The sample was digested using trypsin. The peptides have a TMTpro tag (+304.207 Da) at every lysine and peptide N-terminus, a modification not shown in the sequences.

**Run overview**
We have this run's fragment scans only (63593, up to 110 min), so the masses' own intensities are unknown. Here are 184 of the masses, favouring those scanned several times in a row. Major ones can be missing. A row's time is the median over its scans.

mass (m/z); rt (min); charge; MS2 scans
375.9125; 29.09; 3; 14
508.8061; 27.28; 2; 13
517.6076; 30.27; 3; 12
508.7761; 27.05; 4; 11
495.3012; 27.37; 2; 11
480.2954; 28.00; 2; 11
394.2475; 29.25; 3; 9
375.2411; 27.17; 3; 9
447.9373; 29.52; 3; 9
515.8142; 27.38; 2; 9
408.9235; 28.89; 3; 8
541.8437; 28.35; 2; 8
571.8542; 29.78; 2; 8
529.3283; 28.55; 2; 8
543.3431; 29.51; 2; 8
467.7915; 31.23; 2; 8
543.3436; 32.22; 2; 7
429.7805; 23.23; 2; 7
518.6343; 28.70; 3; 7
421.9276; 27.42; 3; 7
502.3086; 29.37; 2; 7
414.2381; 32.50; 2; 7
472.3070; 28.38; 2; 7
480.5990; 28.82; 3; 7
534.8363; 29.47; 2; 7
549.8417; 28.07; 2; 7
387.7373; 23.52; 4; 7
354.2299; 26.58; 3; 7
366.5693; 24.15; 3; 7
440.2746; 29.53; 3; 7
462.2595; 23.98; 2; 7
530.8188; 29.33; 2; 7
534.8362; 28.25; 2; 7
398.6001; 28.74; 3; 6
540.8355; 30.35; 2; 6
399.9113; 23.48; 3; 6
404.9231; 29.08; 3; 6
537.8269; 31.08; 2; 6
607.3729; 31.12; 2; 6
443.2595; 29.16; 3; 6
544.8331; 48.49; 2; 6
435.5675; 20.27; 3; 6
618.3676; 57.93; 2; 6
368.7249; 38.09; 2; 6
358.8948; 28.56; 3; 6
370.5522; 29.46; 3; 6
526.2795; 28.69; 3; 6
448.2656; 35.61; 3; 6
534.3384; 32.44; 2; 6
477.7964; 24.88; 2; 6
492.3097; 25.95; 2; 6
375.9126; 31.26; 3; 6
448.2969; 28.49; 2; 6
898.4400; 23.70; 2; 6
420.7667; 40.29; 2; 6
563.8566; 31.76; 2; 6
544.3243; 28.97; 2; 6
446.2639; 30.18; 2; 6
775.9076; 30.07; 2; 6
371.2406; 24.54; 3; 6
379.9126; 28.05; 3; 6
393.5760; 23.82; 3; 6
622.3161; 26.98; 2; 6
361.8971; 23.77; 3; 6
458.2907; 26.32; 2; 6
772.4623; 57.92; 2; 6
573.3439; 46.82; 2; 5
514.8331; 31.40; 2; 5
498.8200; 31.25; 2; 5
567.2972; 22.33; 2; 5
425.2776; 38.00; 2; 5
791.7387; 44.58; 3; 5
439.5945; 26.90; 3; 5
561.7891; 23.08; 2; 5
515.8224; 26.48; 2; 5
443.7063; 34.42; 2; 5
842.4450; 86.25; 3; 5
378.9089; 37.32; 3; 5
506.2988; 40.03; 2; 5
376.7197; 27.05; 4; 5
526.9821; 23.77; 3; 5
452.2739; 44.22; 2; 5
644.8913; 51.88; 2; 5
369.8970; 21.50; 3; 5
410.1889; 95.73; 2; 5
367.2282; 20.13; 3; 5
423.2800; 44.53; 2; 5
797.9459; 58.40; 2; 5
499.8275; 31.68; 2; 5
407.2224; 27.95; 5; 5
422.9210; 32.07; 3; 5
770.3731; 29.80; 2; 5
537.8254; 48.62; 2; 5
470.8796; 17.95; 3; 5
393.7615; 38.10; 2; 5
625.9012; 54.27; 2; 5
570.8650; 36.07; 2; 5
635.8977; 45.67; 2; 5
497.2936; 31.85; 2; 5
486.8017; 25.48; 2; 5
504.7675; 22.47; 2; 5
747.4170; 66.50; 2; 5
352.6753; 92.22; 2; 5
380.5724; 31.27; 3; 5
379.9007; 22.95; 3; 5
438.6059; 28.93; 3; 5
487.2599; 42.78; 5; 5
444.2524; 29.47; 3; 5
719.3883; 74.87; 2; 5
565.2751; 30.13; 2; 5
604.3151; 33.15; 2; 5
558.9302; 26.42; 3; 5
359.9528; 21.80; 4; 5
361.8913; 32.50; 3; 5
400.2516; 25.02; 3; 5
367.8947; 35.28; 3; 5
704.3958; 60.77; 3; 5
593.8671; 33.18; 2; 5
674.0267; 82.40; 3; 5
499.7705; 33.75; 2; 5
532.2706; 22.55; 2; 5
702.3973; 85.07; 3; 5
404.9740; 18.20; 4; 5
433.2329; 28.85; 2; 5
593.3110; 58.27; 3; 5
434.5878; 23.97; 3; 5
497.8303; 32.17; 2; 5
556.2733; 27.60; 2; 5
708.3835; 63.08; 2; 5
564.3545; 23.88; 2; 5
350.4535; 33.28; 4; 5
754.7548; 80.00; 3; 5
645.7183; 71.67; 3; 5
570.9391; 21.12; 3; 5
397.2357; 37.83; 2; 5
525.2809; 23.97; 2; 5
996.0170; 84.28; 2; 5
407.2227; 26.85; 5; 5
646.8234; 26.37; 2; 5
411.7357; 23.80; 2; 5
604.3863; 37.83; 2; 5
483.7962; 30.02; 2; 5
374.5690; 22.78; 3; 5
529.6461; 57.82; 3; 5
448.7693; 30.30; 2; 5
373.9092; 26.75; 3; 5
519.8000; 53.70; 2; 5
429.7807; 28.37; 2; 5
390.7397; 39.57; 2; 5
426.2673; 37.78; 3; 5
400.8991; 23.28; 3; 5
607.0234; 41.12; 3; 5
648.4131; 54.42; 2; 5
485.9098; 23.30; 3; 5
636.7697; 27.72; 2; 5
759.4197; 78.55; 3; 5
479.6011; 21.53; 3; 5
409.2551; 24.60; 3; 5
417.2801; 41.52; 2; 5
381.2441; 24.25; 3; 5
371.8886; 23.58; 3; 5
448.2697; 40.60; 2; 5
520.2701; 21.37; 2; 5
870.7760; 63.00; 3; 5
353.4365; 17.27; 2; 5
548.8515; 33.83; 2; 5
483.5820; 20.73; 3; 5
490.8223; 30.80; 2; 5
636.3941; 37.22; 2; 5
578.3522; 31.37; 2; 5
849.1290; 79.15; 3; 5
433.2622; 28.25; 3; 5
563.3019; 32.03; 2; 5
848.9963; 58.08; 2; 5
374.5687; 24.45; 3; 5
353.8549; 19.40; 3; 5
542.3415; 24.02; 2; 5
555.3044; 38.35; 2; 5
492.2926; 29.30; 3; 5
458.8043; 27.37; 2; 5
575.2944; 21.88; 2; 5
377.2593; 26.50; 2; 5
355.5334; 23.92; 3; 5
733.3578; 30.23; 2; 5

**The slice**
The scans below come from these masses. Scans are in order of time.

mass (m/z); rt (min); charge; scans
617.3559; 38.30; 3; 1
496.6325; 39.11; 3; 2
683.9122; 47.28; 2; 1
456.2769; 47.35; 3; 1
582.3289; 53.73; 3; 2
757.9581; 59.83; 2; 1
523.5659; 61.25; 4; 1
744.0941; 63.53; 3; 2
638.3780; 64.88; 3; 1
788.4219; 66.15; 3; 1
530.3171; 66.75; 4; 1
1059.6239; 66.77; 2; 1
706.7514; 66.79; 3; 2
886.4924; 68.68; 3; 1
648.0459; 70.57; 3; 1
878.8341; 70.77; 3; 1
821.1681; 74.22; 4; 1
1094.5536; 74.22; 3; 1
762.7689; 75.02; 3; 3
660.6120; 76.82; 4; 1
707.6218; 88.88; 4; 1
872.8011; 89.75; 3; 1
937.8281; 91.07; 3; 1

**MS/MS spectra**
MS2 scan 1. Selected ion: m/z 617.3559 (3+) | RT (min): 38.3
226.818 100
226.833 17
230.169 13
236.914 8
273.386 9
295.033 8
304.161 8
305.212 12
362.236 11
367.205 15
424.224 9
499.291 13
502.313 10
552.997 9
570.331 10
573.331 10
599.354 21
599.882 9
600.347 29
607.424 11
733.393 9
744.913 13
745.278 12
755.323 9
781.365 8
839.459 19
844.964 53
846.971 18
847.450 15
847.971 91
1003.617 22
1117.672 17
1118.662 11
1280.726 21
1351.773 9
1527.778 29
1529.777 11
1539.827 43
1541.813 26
Matched peaks: 607.424 [y(2) +KR], 1003.617 [y(6)], 502.313 [y(6)++], 1117.672 [y(7) +N], 1280.726 [y(8) +Y], 1351.773 [y(9) +A], 744.913 [y(10)++ +H], 362.236 [b(1) +G], 499.291 [b(2) +H], 570.331 [b(3) +A], 733.393 [b(4) +Y], 367.205 [b(4)++], 847.450 [b(5) +N], 424.224 [b(5)++], 305.212 [cleaved tag]
Leading candidate: GHAYNPVAEKR
Confidence: firm

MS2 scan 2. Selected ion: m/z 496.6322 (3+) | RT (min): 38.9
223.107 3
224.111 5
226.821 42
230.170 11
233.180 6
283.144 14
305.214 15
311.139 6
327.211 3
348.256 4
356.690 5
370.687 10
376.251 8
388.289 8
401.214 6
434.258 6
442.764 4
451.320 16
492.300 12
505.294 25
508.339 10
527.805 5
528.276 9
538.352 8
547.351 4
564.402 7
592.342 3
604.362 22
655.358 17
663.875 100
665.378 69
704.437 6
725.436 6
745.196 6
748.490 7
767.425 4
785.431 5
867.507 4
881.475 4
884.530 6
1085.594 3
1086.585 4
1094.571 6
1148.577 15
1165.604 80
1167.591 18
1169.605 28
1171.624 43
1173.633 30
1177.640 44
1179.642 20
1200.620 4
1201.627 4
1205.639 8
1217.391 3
Matched peaks: 451.320 [y(1) +K], 508.339 [y(2) +G], 884.530 [y(5) +YGR], 442.764 [y(5)++], 434.258 [b(1) +E], 604.362 [b(3) +IG], 767.425 [b(4) +Y], 704.437 [y(4)-NH3], 867.507 [y(5)-NH3], 305.214 [cleaved tag]
Leading candidate: EIGYGRGK
Confidence: good

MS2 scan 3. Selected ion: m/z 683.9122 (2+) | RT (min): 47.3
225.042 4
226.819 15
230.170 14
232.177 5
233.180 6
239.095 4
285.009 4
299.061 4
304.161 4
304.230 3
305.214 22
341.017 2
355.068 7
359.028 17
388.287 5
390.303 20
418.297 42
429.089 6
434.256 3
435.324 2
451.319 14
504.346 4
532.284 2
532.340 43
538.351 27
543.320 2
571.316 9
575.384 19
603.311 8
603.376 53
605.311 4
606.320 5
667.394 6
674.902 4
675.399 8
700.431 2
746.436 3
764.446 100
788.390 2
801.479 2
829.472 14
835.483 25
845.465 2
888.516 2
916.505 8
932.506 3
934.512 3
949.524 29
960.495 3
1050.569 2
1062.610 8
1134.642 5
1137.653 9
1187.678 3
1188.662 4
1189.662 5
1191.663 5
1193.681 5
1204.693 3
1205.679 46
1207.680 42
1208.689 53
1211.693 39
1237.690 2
Matched peaks: 451.319 [y(1) +K], 538.351 [y(2) +S], 667.394 [y(3) +E], 764.446 [y(4) +P], 835.483 [y(5) +A], 949.524 [y(6) +N], 418.297 [b(1) +L], 532.340 [b(2) +N], 603.376 [b(3) +A], 700.431 [b(4) +P], 829.472 [b(5) +E], 916.505 [b(6) +S], 746.436 [y(4)-H2O], 932.506 [y(6)-NH3], 390.303 [a(1)], 504.346 [a(2)], 575.384 [a(3)], 801.479 [a(5)], 674.902 [prec-H2O++], 675.399 [prec-NH3++], 305.214 [cleaved tag]
Leading candidate: LNAPESK
Confidence: firm

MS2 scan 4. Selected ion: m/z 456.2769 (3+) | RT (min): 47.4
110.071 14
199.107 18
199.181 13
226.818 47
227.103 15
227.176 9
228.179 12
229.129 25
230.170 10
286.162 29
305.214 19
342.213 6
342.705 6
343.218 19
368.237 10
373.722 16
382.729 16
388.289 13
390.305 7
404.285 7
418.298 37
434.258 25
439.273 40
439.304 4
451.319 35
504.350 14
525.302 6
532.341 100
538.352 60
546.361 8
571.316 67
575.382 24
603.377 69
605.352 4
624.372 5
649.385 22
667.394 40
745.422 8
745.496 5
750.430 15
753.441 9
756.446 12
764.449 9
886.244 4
Same neutral mass as scan 3, in a different charge state and at about the same time. Shared peaks include that scan's b(1), b(2), b(3), y(1), y(2), y(3) and y(4).
Matched peaks: 451.319 [y(1) +K], 538.352 [y(2) +S], 667.394 [y(3) +E], 764.449 [y(4) +P], 382.729 [y(4)++], 418.298 [b(1) +L], 532.341 [b(2) +N], 603.377 [b(3) +A], 649.385 [y(3)-H2O], 373.722 [y(4)-H2O++], 390.305 [a(1)], 504.350 [a(2)], 575.382 [a(3)], 199.107 [internal-PE-CO], 227.103 [internal-PE], 305.214 [cleaved tag]
Leading candidate: LNAPESK
Confidence: firm

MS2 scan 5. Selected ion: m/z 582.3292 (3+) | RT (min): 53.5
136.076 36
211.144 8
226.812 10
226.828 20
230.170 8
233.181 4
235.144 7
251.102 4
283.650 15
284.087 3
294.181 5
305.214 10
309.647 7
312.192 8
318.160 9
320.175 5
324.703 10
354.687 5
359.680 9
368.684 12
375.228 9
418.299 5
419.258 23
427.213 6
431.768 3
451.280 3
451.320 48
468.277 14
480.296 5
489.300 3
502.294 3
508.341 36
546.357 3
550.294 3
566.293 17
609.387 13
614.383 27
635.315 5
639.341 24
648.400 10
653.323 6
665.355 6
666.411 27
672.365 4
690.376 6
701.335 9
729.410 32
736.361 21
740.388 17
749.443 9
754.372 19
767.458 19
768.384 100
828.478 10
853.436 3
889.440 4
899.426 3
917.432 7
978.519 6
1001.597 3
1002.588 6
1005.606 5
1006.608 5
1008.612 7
Matched peaks: 451.320 [y(1) +K], 508.341 [y(2) +G], 609.387 [y(3) +T], 666.411 [y(4) +G], 767.458 [y(5) +T], 489.300 [y(7)++ +PL], 468.277 [b(1) +Y], 639.341 [b(3) +NG], 768.384 [b(4) +E], 978.519 [b(6) +PL], 648.400 [y(4)-H2O], 324.703 [y(4)-H2O++], 749.443 [y(5)-H2O], 375.228 [y(5)-H2O++], 431.768 [y(6)-H2O++], 480.296 [y(7)-H2O++], 740.388 [a(4)], 211.144 [internal-PL], 294.181 [internal-PLT-H2O], 312.192 [internal-PLT], 136.076 [Imm-Y], 305.214 [cleaved tag]
Leading candidate: YNGEPLTGTGK
Confidence: firm
Probable co-eluting peptide: NM[Oxidation]STYVDYK/3 at m/z 582.31, with 566.293 [b(2)], 614.383 [y(2)], 653.323 [b(3)], 729.410 [y(3)], 754.372 [b(4)], 828.478 [y(4)], 917.432 [b(5)]

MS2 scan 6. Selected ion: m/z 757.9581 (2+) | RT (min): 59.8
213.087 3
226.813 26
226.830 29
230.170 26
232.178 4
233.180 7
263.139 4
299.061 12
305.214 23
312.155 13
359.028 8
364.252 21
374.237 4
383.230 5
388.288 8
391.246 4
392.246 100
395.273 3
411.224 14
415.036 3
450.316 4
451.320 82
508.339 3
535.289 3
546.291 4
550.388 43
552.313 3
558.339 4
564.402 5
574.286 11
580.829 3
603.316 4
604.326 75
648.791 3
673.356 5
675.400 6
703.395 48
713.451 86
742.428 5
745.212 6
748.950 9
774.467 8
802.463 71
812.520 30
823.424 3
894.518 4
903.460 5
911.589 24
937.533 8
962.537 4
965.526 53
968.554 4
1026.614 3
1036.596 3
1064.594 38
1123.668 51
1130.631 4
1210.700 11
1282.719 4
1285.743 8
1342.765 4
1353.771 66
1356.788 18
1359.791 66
Matched peaks: 451.320 [y(1) +K], 550.388 [y(2) +V], 713.451 [y(3) +Y], 812.520 [y(4) +V], 911.589 [y(5) +V], 1026.614 [y(6) +D], 1123.668 [y(7) +P], 392.246 [b(1) +S], 604.326 [b(3) +PD], 703.395 [b(4) +V], 802.463 [b(5) +V], 965.526 [b(6) +Y], 1064.594 [b(7) +V], 364.252 [a(1)], 675.400 [a(4)], 774.467 [a(5)], 937.533 [a(6)], 1036.596 [a(7)], 748.950 [prec-H2O++], 213.087 [internal-PD], 263.139 [internal-VY], 312.155 [internal-PDV], 411.224 [internal-PDVV], 574.286 [internal-PDVVY], 673.356 [internal-PDVVYV], 305.214 [cleaved tag]
Leading candidate: SPDVVYVK
Confidence: firm

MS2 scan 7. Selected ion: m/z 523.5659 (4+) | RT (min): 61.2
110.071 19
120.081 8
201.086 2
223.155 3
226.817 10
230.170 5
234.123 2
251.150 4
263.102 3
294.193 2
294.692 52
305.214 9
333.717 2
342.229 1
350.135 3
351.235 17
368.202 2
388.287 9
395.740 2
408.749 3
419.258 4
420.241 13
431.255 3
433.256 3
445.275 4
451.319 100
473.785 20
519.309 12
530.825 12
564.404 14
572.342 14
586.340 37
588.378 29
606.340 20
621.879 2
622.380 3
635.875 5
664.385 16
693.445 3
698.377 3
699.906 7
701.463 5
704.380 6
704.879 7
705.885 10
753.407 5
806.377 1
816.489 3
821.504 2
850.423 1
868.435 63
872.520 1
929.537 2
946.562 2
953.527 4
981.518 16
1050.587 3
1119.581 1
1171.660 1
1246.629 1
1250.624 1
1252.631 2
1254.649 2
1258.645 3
Matched peaks: 451.319 [y(1) +K], 564.404 [y(2) +L], 693.445 [y(3) +E], 821.504 [y(5) +GA], 395.740 [b(4)++], 445.275 [b(5)++ +V], 946.562 [b(6) +G], 473.785 [b(6)++], 586.340 [b(8)++ +PQ], 635.875 [b(9)++ +V], 664.385 [b(10)++ +G], 699.906 [b(11)++ +A], 872.520 [b(5)-NH3], 929.537 [b(6)-NH3], 519.309 [prec-NH3++++], 305.214 [cleaved tag]
Leading candidate: RIDTVGPQVGAELK
Confidence: firm

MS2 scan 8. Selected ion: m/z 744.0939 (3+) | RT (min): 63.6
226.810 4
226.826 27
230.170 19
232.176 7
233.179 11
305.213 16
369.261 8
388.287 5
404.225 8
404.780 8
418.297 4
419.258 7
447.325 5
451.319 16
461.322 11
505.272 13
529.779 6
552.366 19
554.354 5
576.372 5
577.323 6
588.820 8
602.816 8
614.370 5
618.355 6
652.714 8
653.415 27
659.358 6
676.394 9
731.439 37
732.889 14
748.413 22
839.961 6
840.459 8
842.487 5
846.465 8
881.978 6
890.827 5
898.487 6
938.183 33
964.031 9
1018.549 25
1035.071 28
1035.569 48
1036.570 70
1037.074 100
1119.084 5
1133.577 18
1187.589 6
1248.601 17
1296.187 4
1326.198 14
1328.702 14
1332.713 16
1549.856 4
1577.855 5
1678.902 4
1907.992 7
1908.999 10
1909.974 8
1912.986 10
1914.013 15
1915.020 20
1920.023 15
Matched peaks: 451.319 [y(1) +K], 552.366 [y(2) +T], 653.415 [y(3) +T], 419.258 [b(1) +N], 577.323 [b(3) +AS], 676.394 [b(4) +V], 602.816 [b(8)++], 659.358 [b(9)++ +L], 732.889 [b(10)++ +F], 1577.855 [b(11) +I], 1678.902 [b(12) +T], 839.961 [b(12)++], 529.779 [b(7)-NH3++], 1187.589 [b(8)-NH3], 881.978 [b(13)-NH3++], 1549.856 [a(11)], 305.213 [cleaved tag], 840.459 [b(12)++ isotope]
Leading candidate: NASVNREELFITTK
Confidence: firm

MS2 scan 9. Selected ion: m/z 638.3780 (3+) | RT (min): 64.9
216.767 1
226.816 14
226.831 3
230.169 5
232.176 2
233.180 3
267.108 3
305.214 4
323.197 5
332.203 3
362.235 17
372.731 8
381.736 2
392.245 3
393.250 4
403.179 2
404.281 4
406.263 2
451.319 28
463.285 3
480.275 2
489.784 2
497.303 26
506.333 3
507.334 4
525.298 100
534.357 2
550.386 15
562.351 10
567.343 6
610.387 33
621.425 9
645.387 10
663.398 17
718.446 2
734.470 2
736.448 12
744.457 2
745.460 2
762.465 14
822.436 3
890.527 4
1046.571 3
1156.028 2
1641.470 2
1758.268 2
Matched peaks: 451.319 [y(1) +K], 550.386 [y(2) +V], 621.425 [y(3) +A], 736.448 [y(4) +D], 406.263 [b(1) +T], 463.285 [b(2) +G], 562.351 [b(3) +V], 663.398 [b(4) +T], 762.465 [b(5) +V], 890.527 [b(6) +Q], 718.446 [y(4)-H2O], 645.387 [b(4)-H2O], 744.457 [b(5)-H2O], 1046.571 [b(8)-H2O], 534.357 [a(3)], 734.470 [a(5)], 403.179 [internal-SSLD], 305.214 [cleaved tag]
Leading candidate: TGVTVQSSLDAVK
Confidence: firm

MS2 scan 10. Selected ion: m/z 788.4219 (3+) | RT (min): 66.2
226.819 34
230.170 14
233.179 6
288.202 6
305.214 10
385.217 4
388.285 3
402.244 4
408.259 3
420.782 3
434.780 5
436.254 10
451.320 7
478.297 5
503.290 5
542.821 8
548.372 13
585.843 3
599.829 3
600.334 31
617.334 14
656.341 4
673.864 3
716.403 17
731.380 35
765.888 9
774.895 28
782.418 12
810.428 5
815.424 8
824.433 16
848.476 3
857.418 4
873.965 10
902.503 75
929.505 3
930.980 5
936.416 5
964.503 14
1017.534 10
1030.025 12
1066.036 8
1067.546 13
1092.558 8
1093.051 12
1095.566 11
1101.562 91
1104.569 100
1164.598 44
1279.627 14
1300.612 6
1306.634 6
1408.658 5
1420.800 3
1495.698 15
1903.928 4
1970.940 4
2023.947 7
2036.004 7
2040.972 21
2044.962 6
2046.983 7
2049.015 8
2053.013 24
Matched peaks: 288.202 [y(2) +LR], 402.244 [y(3) +N], 503.290 [y(4) +T], 617.334 [y(5) +N], 716.403 [y(6) +V], 902.503 [y(8) +SV], 1017.534 [y(9) +D], 1164.598 [y(10) +F], 1279.627 [y(11) +D], 1408.658 [y(12) +E], 1495.698 [y(13) +S], 964.503 [y(14)++ +K], 436.254 [b(1) +M], 434.780 [b(2)++ +K], 478.297 [b(3)++ +S], 542.821 [b(4)++ +E], 600.334 [b(5)++ +D], 673.864 [b(6)++ +F], 731.380 [b(7)++ +D], 774.895 [b(8)++ +S], 824.433 [b(9)++ +V], 873.965 [b(10)++ +V], 930.980 [b(11)++ +N], 385.217 [y(3)-NH3], 765.888 [b(8)-H2O++], 815.424 [b(9)-H2O++], 1030.025 [b(13)-NH3++], 408.259 [a(1)], 782.418 [prec-H2O+++], 305.214 [cleaved tag]
Leading candidate: MKSEDFDSVVNTNLR
Confidence: firm

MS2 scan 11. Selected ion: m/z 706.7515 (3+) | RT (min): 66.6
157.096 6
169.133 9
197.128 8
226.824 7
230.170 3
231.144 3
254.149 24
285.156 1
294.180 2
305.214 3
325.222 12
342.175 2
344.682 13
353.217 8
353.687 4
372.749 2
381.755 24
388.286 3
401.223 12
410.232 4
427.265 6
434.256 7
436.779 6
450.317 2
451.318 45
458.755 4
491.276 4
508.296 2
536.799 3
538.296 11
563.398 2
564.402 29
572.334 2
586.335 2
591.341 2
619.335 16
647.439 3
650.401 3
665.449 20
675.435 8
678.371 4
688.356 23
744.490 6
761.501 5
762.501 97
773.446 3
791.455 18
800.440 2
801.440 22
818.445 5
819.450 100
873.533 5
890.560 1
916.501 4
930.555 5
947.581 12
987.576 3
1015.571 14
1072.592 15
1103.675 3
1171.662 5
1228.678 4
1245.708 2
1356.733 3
Matched peaks: 451.318 [y(1) +K], 564.402 [y(2) +L], 665.449 [y(3) +T], 762.501 [y(4) +P], 381.755 [y(4)++], 890.560 [y(5) +Q], 947.581 [y(6) +G], 1103.675 [y(8) +GV], 650.401 [y(10)++ +PV], 434.256 [b(1) +E], 491.276 [b(2) +G], 619.335 [b(3) +Q], 819.450 [b(5) +SL], 916.501 [b(6) +P], 1015.571 [b(7) +V], 1072.592 [b(8) +G], 1171.662 [b(9) +V], 1228.678 [b(10) +G], 1356.733 [b(11) +Q], 647.439 [y(3)-H2O], 744.490 [y(4)-H2O], 372.749 [y(4)-H2O++], 873.533 [y(5)-NH3], 436.779 [y(5)-H2O++], 930.555 [y(6)-NH3], 688.356 [b(4)-H2O], 801.440 [b(5)-H2O], 591.341 [a(3)], 791.455 [a(5)], 987.576 [a(7)], 157.096 [internal-VG], 169.133 [internal-PV-CO], 197.128 [internal-PV], 254.149 [internal-PVG], 285.156 [internal-VGQ], 342.175 [internal-GVGQ], 353.217 [internal-PVGV], 538.296 [internal-PVGVGQ], 305.214 [cleaved tag]
Leading candidate: EGQSLPVGVGQPTLK
Confidence: firm

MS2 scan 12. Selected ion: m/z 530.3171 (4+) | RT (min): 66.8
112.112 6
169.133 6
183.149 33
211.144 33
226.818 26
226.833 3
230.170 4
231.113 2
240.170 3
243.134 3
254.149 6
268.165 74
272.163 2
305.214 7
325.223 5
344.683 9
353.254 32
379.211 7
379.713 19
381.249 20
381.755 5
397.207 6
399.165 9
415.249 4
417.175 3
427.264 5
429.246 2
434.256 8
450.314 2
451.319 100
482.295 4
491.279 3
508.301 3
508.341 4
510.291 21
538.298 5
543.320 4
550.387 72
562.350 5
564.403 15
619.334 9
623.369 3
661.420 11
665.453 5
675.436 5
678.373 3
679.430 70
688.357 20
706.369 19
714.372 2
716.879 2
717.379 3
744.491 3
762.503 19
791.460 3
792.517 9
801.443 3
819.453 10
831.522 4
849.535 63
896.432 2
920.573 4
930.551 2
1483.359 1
Same neutral mass as scan 11, in a different charge state and at about the same time. Shared peaks include scan 11's b(2), b(3), b(5), y(1), y(2), y(3), y(4) and y(4)++.
Matched peaks: 451.319 [y(1) +K], 564.403 [y(2) +L], 665.453 [y(3) +T], 762.503 [y(4) +P], 381.755 [y(4)++], 434.256 [b(1) +E], 491.279 [b(2) +G], 619.334 [b(3) +Q], 706.369 [b(4) +S], 819.453 [b(5) +L], 744.491 [y(4)-H2O], 930.551 [y(6)-NH3], 688.357 [b(4)-H2O], 801.443 [b(5)-H2O], 678.373 [a(4)], 791.460 [a(5)], 254.149 [internal-PVG], 538.298 [internal-PVGVGQ], 305.214 [cleaved tag]
Leading candidate: EGQSLPVGVGQPTLK
Confidence: firm

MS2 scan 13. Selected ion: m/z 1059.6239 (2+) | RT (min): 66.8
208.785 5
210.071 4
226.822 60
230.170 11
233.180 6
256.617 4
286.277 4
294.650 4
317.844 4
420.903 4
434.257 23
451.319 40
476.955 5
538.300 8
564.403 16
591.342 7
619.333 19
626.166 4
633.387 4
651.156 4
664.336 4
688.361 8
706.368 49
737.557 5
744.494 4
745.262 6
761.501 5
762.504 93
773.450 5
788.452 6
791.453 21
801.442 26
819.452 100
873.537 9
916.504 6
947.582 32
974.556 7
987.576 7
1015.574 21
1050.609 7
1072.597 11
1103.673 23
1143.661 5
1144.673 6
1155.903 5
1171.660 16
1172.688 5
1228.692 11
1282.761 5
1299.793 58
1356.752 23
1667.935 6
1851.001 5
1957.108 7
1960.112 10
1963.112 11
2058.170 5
The same neutral mass as scan 11, in a different charge state and at about the same time. Recurring here: that scan's b(9), b(10), b(11), y(1), y(2), y(4), y(6) and y(8).
Matched peaks: 451.319 [y(1) +K], 564.403 [y(2) +L], 762.504 [y(4) +PT], 947.582 [y(6) +GQ], 1103.673 [y(8) +GV], 1299.793 [y(10) +PV], 434.257 [b(1) +E], 619.333 [b(3) +GQ], 706.368 [b(4) +S], 819.452 [b(5) +L], 916.504 [b(6) +P], 1015.574 [b(7) +V], 1072.597 [b(8) +G], 1171.660 [b(9) +V], 1228.692 [b(10) +G], 1356.752 [b(11) +Q], 1667.935 [b(14) +PTL], 744.494 [y(4)-H2O], 873.537 [y(5)-NH3], 1282.761 [y(10)-NH3], 688.361 [b(4)-H2O], 801.442 [b(5)-H2O], 591.342 [a(3)], 791.453 [a(5)], 987.576 [a(7)], 1143.661 [a(9)], 1050.609 [prec-H2O++], 538.300 [internal-PVGVGQ], 1144.673 [a(9) isotope]
Leading candidate: EGQSLPVGVGQPTLK
Confidence: firm

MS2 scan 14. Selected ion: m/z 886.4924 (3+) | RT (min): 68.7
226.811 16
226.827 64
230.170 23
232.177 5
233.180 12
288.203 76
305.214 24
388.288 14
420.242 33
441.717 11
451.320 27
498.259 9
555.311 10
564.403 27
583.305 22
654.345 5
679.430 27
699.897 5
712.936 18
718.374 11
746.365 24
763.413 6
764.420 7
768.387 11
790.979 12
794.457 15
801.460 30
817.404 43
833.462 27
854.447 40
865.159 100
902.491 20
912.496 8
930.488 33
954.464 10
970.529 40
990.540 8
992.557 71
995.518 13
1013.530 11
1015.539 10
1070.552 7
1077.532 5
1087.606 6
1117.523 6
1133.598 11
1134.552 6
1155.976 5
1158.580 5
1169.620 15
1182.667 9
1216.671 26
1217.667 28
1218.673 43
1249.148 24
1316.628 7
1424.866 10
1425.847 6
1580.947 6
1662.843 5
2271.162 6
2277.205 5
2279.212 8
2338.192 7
Matched peaks: 451.320 [y(1) +K], 564.403 [y(2) +L], 679.430 [y(3) +D], 794.457 [y(4) +D], 992.557 [y(6) +PT], 1424.866 [y(7) +K], 712.936 [y(7)++], 1580.947 [y(9) +GV], 790.979 [y(9)++], 420.242 [b(1) +D], 583.305 [b(2) +Y], 746.365 [b(3) +Y], 817.404 [b(4) +A], 930.488 [b(5) +I], 1077.532 [b(6) +M[Oxidation]], 1134.552 [b(7) +G], 833.462 [b(9)++ +VK], 1013.530 [b(6)-CH4SO], 1070.552 [b(7)-CH4SO], 1169.620 [b(8)-CH4SO], 555.311 [a(2)], 718.374 [a(3)], 902.491 [a(5)], 865.159 [prec-CH4SO+++], 305.214 [cleaved tag]
Leading candidate: DYYAIM[Oxidation]GVKPTDDLK
Confidence: firm
Probable co-eluting peptide: YDANNIYLAAQYTQTYNATR/3 at m/z 886.77, with 654.345 [b(3)], 768.387 [b(4)], 954.464 [y(8)], 1117.523 [y(9)], 1158.580 [b(7)], 1316.628 [y(11)]

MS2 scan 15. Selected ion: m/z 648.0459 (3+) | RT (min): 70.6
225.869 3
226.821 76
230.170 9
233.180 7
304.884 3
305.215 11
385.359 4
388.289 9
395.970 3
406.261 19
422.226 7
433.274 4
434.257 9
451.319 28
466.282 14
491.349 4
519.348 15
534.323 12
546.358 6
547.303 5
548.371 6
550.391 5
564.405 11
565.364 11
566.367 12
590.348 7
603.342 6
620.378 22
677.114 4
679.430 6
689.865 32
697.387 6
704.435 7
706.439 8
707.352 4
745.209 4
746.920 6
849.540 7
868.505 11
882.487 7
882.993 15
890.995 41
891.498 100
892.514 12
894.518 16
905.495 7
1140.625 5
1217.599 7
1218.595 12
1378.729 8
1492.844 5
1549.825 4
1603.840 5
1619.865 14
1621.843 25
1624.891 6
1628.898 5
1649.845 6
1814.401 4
Matched peaks: 451.319 [y(1) +K], 564.405 [y(2) +I], 849.540 [y(4) +RE], 433.274 [b(1) +Q], 546.358 [b(2) +L], 1378.729 [b(9)], 689.865 [b(9)++], 547.303 [y(6)-H2O++], 1492.844 [y(10)-NH3], 746.920 [y(10)-NH3++], 305.215 [cleaved tag]
Leading candidate: QLATIM[Oxidation]DREIK
Confidence: speculative

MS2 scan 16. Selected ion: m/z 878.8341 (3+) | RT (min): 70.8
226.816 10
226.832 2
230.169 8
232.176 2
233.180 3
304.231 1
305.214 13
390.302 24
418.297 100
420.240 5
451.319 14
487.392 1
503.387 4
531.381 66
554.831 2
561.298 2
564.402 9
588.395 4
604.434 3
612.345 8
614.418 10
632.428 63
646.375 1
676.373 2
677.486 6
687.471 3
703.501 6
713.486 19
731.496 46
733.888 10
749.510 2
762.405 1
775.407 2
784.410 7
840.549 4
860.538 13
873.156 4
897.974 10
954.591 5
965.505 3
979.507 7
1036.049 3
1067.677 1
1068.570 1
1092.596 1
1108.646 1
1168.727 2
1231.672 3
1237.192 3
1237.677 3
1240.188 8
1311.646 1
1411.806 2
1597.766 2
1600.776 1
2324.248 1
Matched peaks: 451.319 [y(1) +K], 564.402 [y(2) +I], 677.486 [y(3) +L], 840.549 [y(4) +Y], 954.591 [y(5) +N], 1067.677 [y(6) +L], 1168.727 [y(7) +T], 1411.806 [y(9) +QD], 420.240 [b(1) +D], 554.831 [b(4)++ +QKQ], 612.345 [b(5)++ +D], 676.373 [b(6)++ +Q], 733.888 [b(7)++ +D], 784.410 [b(8)++ +T], 897.974 [b(10)++ +LN], 979.507 [b(11)++ +Y], 1036.049 [b(12)++ +L], 1092.596 [b(13)++ +I], 775.407 [b(8)-H2O++], 873.156 [prec-NH3+++], 305.214 [cleaved tag]
Leading candidate: DQKQDQDTLNYLIK
Confidence: firm

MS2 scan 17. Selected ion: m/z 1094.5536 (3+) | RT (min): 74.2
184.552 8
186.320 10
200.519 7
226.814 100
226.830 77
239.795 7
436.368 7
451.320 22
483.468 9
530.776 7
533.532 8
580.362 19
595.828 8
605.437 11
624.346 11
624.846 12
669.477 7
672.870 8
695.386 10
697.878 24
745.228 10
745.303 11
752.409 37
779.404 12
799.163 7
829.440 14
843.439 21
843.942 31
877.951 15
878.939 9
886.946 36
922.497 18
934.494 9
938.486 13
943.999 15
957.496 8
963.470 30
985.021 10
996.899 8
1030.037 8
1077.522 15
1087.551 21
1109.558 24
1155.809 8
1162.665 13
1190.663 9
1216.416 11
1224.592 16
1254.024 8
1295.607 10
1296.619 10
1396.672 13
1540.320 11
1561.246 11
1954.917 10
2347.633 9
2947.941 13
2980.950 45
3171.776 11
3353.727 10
Matched peaks: 451.320 [y(1) +K], 580.362 [y(2) +E], 695.386 [y(3) +D], 752.409 [y(4) +G], 938.486 [y(5) +W], 1109.558 [y(7) +GN], 1224.592 [y(8) +D], 1295.607 [y(9) +A], 1396.672 [y(10) +T], 1190.663 [b(7)], 595.828 [b(7)++], 624.346 [b(8)++ +G], 697.878 [b(9)++ +F], 779.404 [b(10)++ +Y], 843.439 [b(11)++ +Q], 886.946 [b(12)++ +S], 530.776 [b(6)-NH3++], 877.951 [b(12)-H2O++], 934.494 [b(13)-H2O++], 985.021 [b(14)-H2O++], 1162.665 [a(7)], 624.846 [b(8)++ isotope], 843.942 [b(11)++ isotope], 1296.619 [y(9) isotope]
Leading candidate: YRPNNQIGFYQSITADGNWGDEK
Confidence: firm

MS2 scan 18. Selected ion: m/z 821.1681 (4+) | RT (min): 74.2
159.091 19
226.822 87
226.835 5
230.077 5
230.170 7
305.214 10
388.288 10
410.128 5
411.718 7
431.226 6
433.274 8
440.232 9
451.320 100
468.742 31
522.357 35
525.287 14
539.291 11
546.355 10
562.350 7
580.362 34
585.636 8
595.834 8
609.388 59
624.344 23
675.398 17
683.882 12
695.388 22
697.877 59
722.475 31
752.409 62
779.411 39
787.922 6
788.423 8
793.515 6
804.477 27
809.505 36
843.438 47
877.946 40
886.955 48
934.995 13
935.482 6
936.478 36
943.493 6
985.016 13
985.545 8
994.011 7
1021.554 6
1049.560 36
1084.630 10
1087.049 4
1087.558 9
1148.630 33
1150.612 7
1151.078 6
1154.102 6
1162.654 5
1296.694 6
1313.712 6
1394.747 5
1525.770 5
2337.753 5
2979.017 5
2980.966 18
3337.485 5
Same neutral mass as scan 17, in a different charge state and at about the same time. Shared peaks include that scan's b(9)++, b(10)++, b(11)++, b(12)++, y(1), y(2), y(3) and y(4).
Matched peaks: 451.320 [y(1) +K], 580.362 [y(2) +E], 695.388 [y(3) +D], 752.409 [y(4) +G], 539.291 [b(6)++], 595.834 [b(7)++ +I], 624.344 [b(8)++ +G], 1394.747 [b(9) +F], 697.877 [b(9)++], 779.411 [b(10)++ +Y], 843.438 [b(11)++ +Q], 886.955 [b(12)++ +S], 943.493 [b(13)++ +I], 994.011 [b(14)++ +T], 1087.049 [b(16)++ +AD], 562.350 [y(2)-H2O], 877.946 [b(12)-H2O++], 985.016 [b(14)-H2O++], 159.091 [Imm-W], 305.214 [cleaved tag], 1087.558 [b(16)++ isotope]
Leading candidate: YRPNNQIGFYQSITADGNWGDEK
Confidence: firm

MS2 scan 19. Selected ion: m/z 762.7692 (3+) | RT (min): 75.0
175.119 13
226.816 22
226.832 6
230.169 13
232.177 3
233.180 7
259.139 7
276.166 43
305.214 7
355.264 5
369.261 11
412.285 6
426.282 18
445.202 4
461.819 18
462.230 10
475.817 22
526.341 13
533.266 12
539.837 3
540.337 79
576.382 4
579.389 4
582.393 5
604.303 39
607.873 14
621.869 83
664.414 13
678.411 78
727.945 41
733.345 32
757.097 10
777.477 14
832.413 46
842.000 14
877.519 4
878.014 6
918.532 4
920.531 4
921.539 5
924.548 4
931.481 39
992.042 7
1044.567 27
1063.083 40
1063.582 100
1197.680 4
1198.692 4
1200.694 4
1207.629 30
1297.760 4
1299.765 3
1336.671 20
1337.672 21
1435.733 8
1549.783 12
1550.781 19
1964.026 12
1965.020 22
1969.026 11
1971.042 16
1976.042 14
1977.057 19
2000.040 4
Matched peaks: 175.119 [y(1) +R], 276.166 [y(2) +T], 462.230 [y(4) +GE], 533.266 [y(5) +A], 604.303 [y(6) +A], 733.345 [y(7) +E], 832.413 [y(8) +V], 931.481 [y(9) +V], 1044.567 [y(10) +L], 1207.629 [y(11) +Y], 1336.671 [y(12) +E], 1435.733 [y(13) +V], 1549.783 [y(14) +N], 369.261 [b(1)++ +K], 426.282 [b(2)++ +N], 475.817 [b(3)++ +V], 540.337 [b(4)++ +E], 621.869 [b(5)++ +Y], 678.411 [b(6)++ +L], 727.945 [b(7)++ +V], 777.477 [b(8)++ +V], 842.000 [b(9)++ +E], 877.519 [b(10)++ +A], 259.139 [y(2)-NH3], 445.202 [y(4)-NH3], 757.097 [prec-NH3+++], 305.214 [cleaved tag], 878.014 [b(10)++ isotope], 1337.672 [y(12) isotope], 1550.781 [y(14) isotope]
Leading candidate: KNVEYLVVEAAGETR
Confidence: firm

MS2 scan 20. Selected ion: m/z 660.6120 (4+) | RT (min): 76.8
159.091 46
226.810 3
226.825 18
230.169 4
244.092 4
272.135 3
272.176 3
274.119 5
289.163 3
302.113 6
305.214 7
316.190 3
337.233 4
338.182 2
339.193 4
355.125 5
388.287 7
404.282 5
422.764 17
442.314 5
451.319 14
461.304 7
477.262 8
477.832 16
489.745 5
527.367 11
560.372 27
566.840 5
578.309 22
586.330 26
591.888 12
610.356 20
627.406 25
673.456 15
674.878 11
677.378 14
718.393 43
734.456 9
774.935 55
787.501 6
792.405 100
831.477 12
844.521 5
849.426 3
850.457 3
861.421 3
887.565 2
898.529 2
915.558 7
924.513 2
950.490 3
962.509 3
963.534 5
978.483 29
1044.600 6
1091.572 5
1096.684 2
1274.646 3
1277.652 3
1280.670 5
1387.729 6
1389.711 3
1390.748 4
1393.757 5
Matched peaks: 289.163 [y(2) +NR], 586.330 [y(5) +PTV], 566.840 [y(7)++ +NK], 610.356 [y(8)++ +S], 674.878 [y(9)++ +E], 718.393 [y(10)++ +S], 774.935 [y(11)++ +L], 831.477 [y(12)++ +I], 924.513 [y(13)++ +W], 477.262 [b(2) +GD], 578.309 [b(3) +T], 677.378 [b(4) +V], 792.405 [b(5) +D], 978.483 [b(6) +W], 1091.572 [b(7) +I], 272.135 [y(2)-NH3], 950.490 [a(6)], 274.119 [internal-DW-CO], 302.113 [internal-DW], 159.091 [Imm-W], 305.214 [cleaved tag]
Leading candidate: GDTVDWILSESNKPTVNR
Confidence: firm
Probable co-eluting peptide: VGVINGAEQDVAEVAKK/4 at m/z 660.64, with 451.319 [y(1)], 461.304 [b(2)], 560.372 [b(3)], 673.456 [b(4)], 787.501 [b(5)], 844.521 [b(6)], 915.558 [b(7)], 1044.600 [b(8)]

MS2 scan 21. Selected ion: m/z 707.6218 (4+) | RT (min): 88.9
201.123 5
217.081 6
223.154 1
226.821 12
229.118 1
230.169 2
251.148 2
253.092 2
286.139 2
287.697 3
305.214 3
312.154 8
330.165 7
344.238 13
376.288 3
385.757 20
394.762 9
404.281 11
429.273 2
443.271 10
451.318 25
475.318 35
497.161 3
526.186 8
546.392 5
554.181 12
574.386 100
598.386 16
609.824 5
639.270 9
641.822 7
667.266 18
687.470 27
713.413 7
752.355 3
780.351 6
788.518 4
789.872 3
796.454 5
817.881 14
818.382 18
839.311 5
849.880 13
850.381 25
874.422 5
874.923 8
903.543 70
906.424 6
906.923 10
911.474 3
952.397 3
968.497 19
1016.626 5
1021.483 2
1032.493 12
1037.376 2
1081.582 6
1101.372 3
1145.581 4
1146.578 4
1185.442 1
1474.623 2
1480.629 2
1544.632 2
Matched peaks: 451.318 [y(1) +K], 598.386 [y(2) +F], 713.413 [y(3) +D], 1032.493 [y(6) +GDM[Oxidation]], 1145.581 [y(7) +L], 641.822 [y(8)++ +H], 849.880 [y(12)++], 906.424 [y(13)++ +L], 404.281 [b(1) +V], 475.318 [b(2) +A], 574.386 [b(3) +V], 687.470 [b(4) +L], 788.518 [b(5) +T], 903.543 [b(6) +D], 1016.626 [b(7) +I], 796.454 [y(4)-CH4SO], 911.474 [y(5)-CH4SO], 968.497 [y(6)-CH4SO], 1081.582 [y(7)-CH4SO], 609.824 [y(8)-CH4SO++], 817.881 [y(12)-CH4SO++], 874.422 [y(13)-CH4SO++], 376.288 [a(1)], 546.392 [a(3)], 201.123 [internal-DI-CO], 217.081 [internal-TD], 223.154 [internal-HL-CO], 229.118 [internal-DI], 251.148 [internal-HL], 253.092 [internal-DH], 286.139 [internal-LGD], 312.154 [internal-LTD-H2O], 330.165 [internal-LTD], 497.161 [internal-DEDH], 305.214 [cleaved tag], 818.382 [y(12)-CH4SO++ isotope], 850.381 [y(12)++ isotope], 874.923 [y(13)-CH4SO++ isotope], 906.923 [y(13)++ isotope], 1146.578 [y(7) isotope]
Leading candidate: VAVLTDILGDEDHLGDM[Oxidation]DFK
Confidence: firm

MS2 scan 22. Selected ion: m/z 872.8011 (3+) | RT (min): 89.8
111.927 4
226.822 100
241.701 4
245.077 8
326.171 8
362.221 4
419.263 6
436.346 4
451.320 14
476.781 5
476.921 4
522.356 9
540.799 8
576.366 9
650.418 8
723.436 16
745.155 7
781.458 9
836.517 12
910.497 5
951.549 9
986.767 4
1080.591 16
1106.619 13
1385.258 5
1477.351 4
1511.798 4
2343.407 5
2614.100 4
Matched peaks: 451.320 [y(1) +K], 522.356 [y(2) +A], 650.418 [y(3) +Q], 781.458 [y(4) +M], 910.497 [y(5) +E], 1106.619 [y(7) +PV], 576.366 [b(3) +GTL], 723.436 [b(4) +F], 836.517 [b(5) +L], 951.549 [b(6) +D], 1080.591 [b(7) +E], 326.171 [internal-PVE]
Leading candidate: GTLFLDEIGEMPVEMQAK
Confidence: firm

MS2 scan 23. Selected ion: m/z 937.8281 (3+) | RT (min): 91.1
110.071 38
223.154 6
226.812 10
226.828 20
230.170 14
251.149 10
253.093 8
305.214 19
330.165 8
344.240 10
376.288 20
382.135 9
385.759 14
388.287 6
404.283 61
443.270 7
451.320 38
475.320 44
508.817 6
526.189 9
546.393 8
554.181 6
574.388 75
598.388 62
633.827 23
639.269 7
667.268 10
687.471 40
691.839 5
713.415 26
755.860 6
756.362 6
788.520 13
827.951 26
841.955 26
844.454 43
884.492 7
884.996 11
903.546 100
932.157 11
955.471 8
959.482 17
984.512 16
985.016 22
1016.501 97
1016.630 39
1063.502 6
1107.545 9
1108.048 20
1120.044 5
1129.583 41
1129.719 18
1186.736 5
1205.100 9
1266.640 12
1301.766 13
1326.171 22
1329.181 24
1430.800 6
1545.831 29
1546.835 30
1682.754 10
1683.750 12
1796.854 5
Against scan 21, the neutral mass is about 16.00 Da lighter. The peaks in common include that scan's b(3), b(4), b(5), b(6), b(7), y(1), y(2) and y(3). Shifted by that mass, divided by the ion's charge: scan 21's y(6) to 1016.501, y(7) to 1129.583, y(8)++ to 633.827.
Matched peaks: 451.320 [y(1) +K], 598.388 [y(2) +F], 713.415 [y(3) +D], 844.454 [y(4) +M], 959.482 [y(5) +D], 1016.501 [y(6) +G], 1129.583 [y(7) +L], 1266.640 [y(8) +H], 633.827 [y(8)++], 755.860 [y(10)++ +ED], 1682.754 [y(12) +GD], 404.283 [b(1) +V], 475.320 [b(2) +A], 574.388 [b(3) +V], 687.471 [b(4) +L], 788.520 [b(5) +T], 903.546 [b(6) +D], 1016.630 [b(7) +I], 1129.719 [b(8) +L], 1186.736 [b(9) +G], 1301.766 [b(10) +D], 1430.800 [b(11) +E], 1545.831 [b(12) +D], 841.955 [b(13)++ +H], 984.512 [b(16)++ +LGD], 1107.545 [b(18)++ +MD], 376.288 [a(1)], 546.393 [a(3)], 932.157 [prec-NH3+++], 223.154 [internal-HL-CO], 251.149 [internal-HL], 253.093 [internal-DH], 330.165 [internal-LTD], 382.135 [internal-EDH], 110.071 [Imm-H], 305.214 [cleaved tag], 756.362 [y(10)++ isotope], 985.016 [b(16)++ isotope], 1108.048 [b(18)++ isotope], 1546.835 [b(12) isotope], 1683.750 [y(12) isotope]
Leading candidate: VAVLTDILGDEDHLGDMDFK
Confidence: firm

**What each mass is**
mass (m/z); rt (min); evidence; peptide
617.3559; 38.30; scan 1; GHAYNPVAEKR
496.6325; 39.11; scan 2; EIGYGRGK
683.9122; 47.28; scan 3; LNAPESK
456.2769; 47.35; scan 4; LNAPESK
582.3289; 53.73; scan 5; YNGEPLTGTGK
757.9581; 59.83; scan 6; SPDVVYVK
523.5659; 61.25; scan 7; RIDTVGPQVGAELK
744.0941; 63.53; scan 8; NASVNREELFITTK
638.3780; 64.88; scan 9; TGVTVQSSLDAVK
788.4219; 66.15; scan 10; MKSEDFDSVVNTNLR
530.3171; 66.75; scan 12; EGQSLPVGVGQPTLK
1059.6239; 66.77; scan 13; EGQSLPVGVGQPTLK
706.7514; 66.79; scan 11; EGQSLPVGVGQPTLK
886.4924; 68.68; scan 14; DYYAIM[Oxidation]GVKPTDDLK
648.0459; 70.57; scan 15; QLATIM[Oxidation]DREIK (only a guess)
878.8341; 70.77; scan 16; DQKQDQDTLNYLIK
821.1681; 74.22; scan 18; YRPNNQIGFYQSITADGNWGDEK
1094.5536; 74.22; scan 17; YRPNNQIGFYQSITADGNWGDEK
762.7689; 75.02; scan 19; KNVEYLVVEAAGETR
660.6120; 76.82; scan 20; GDTVDWILSESNKPTVNR
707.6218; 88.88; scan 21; VAVLTDILGDEDHLGDM[Oxidation]DFK
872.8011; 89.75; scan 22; GTLFLDEIGEMPVEMQAK
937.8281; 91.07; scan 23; VAVLTDILGDEDHLGDMDFK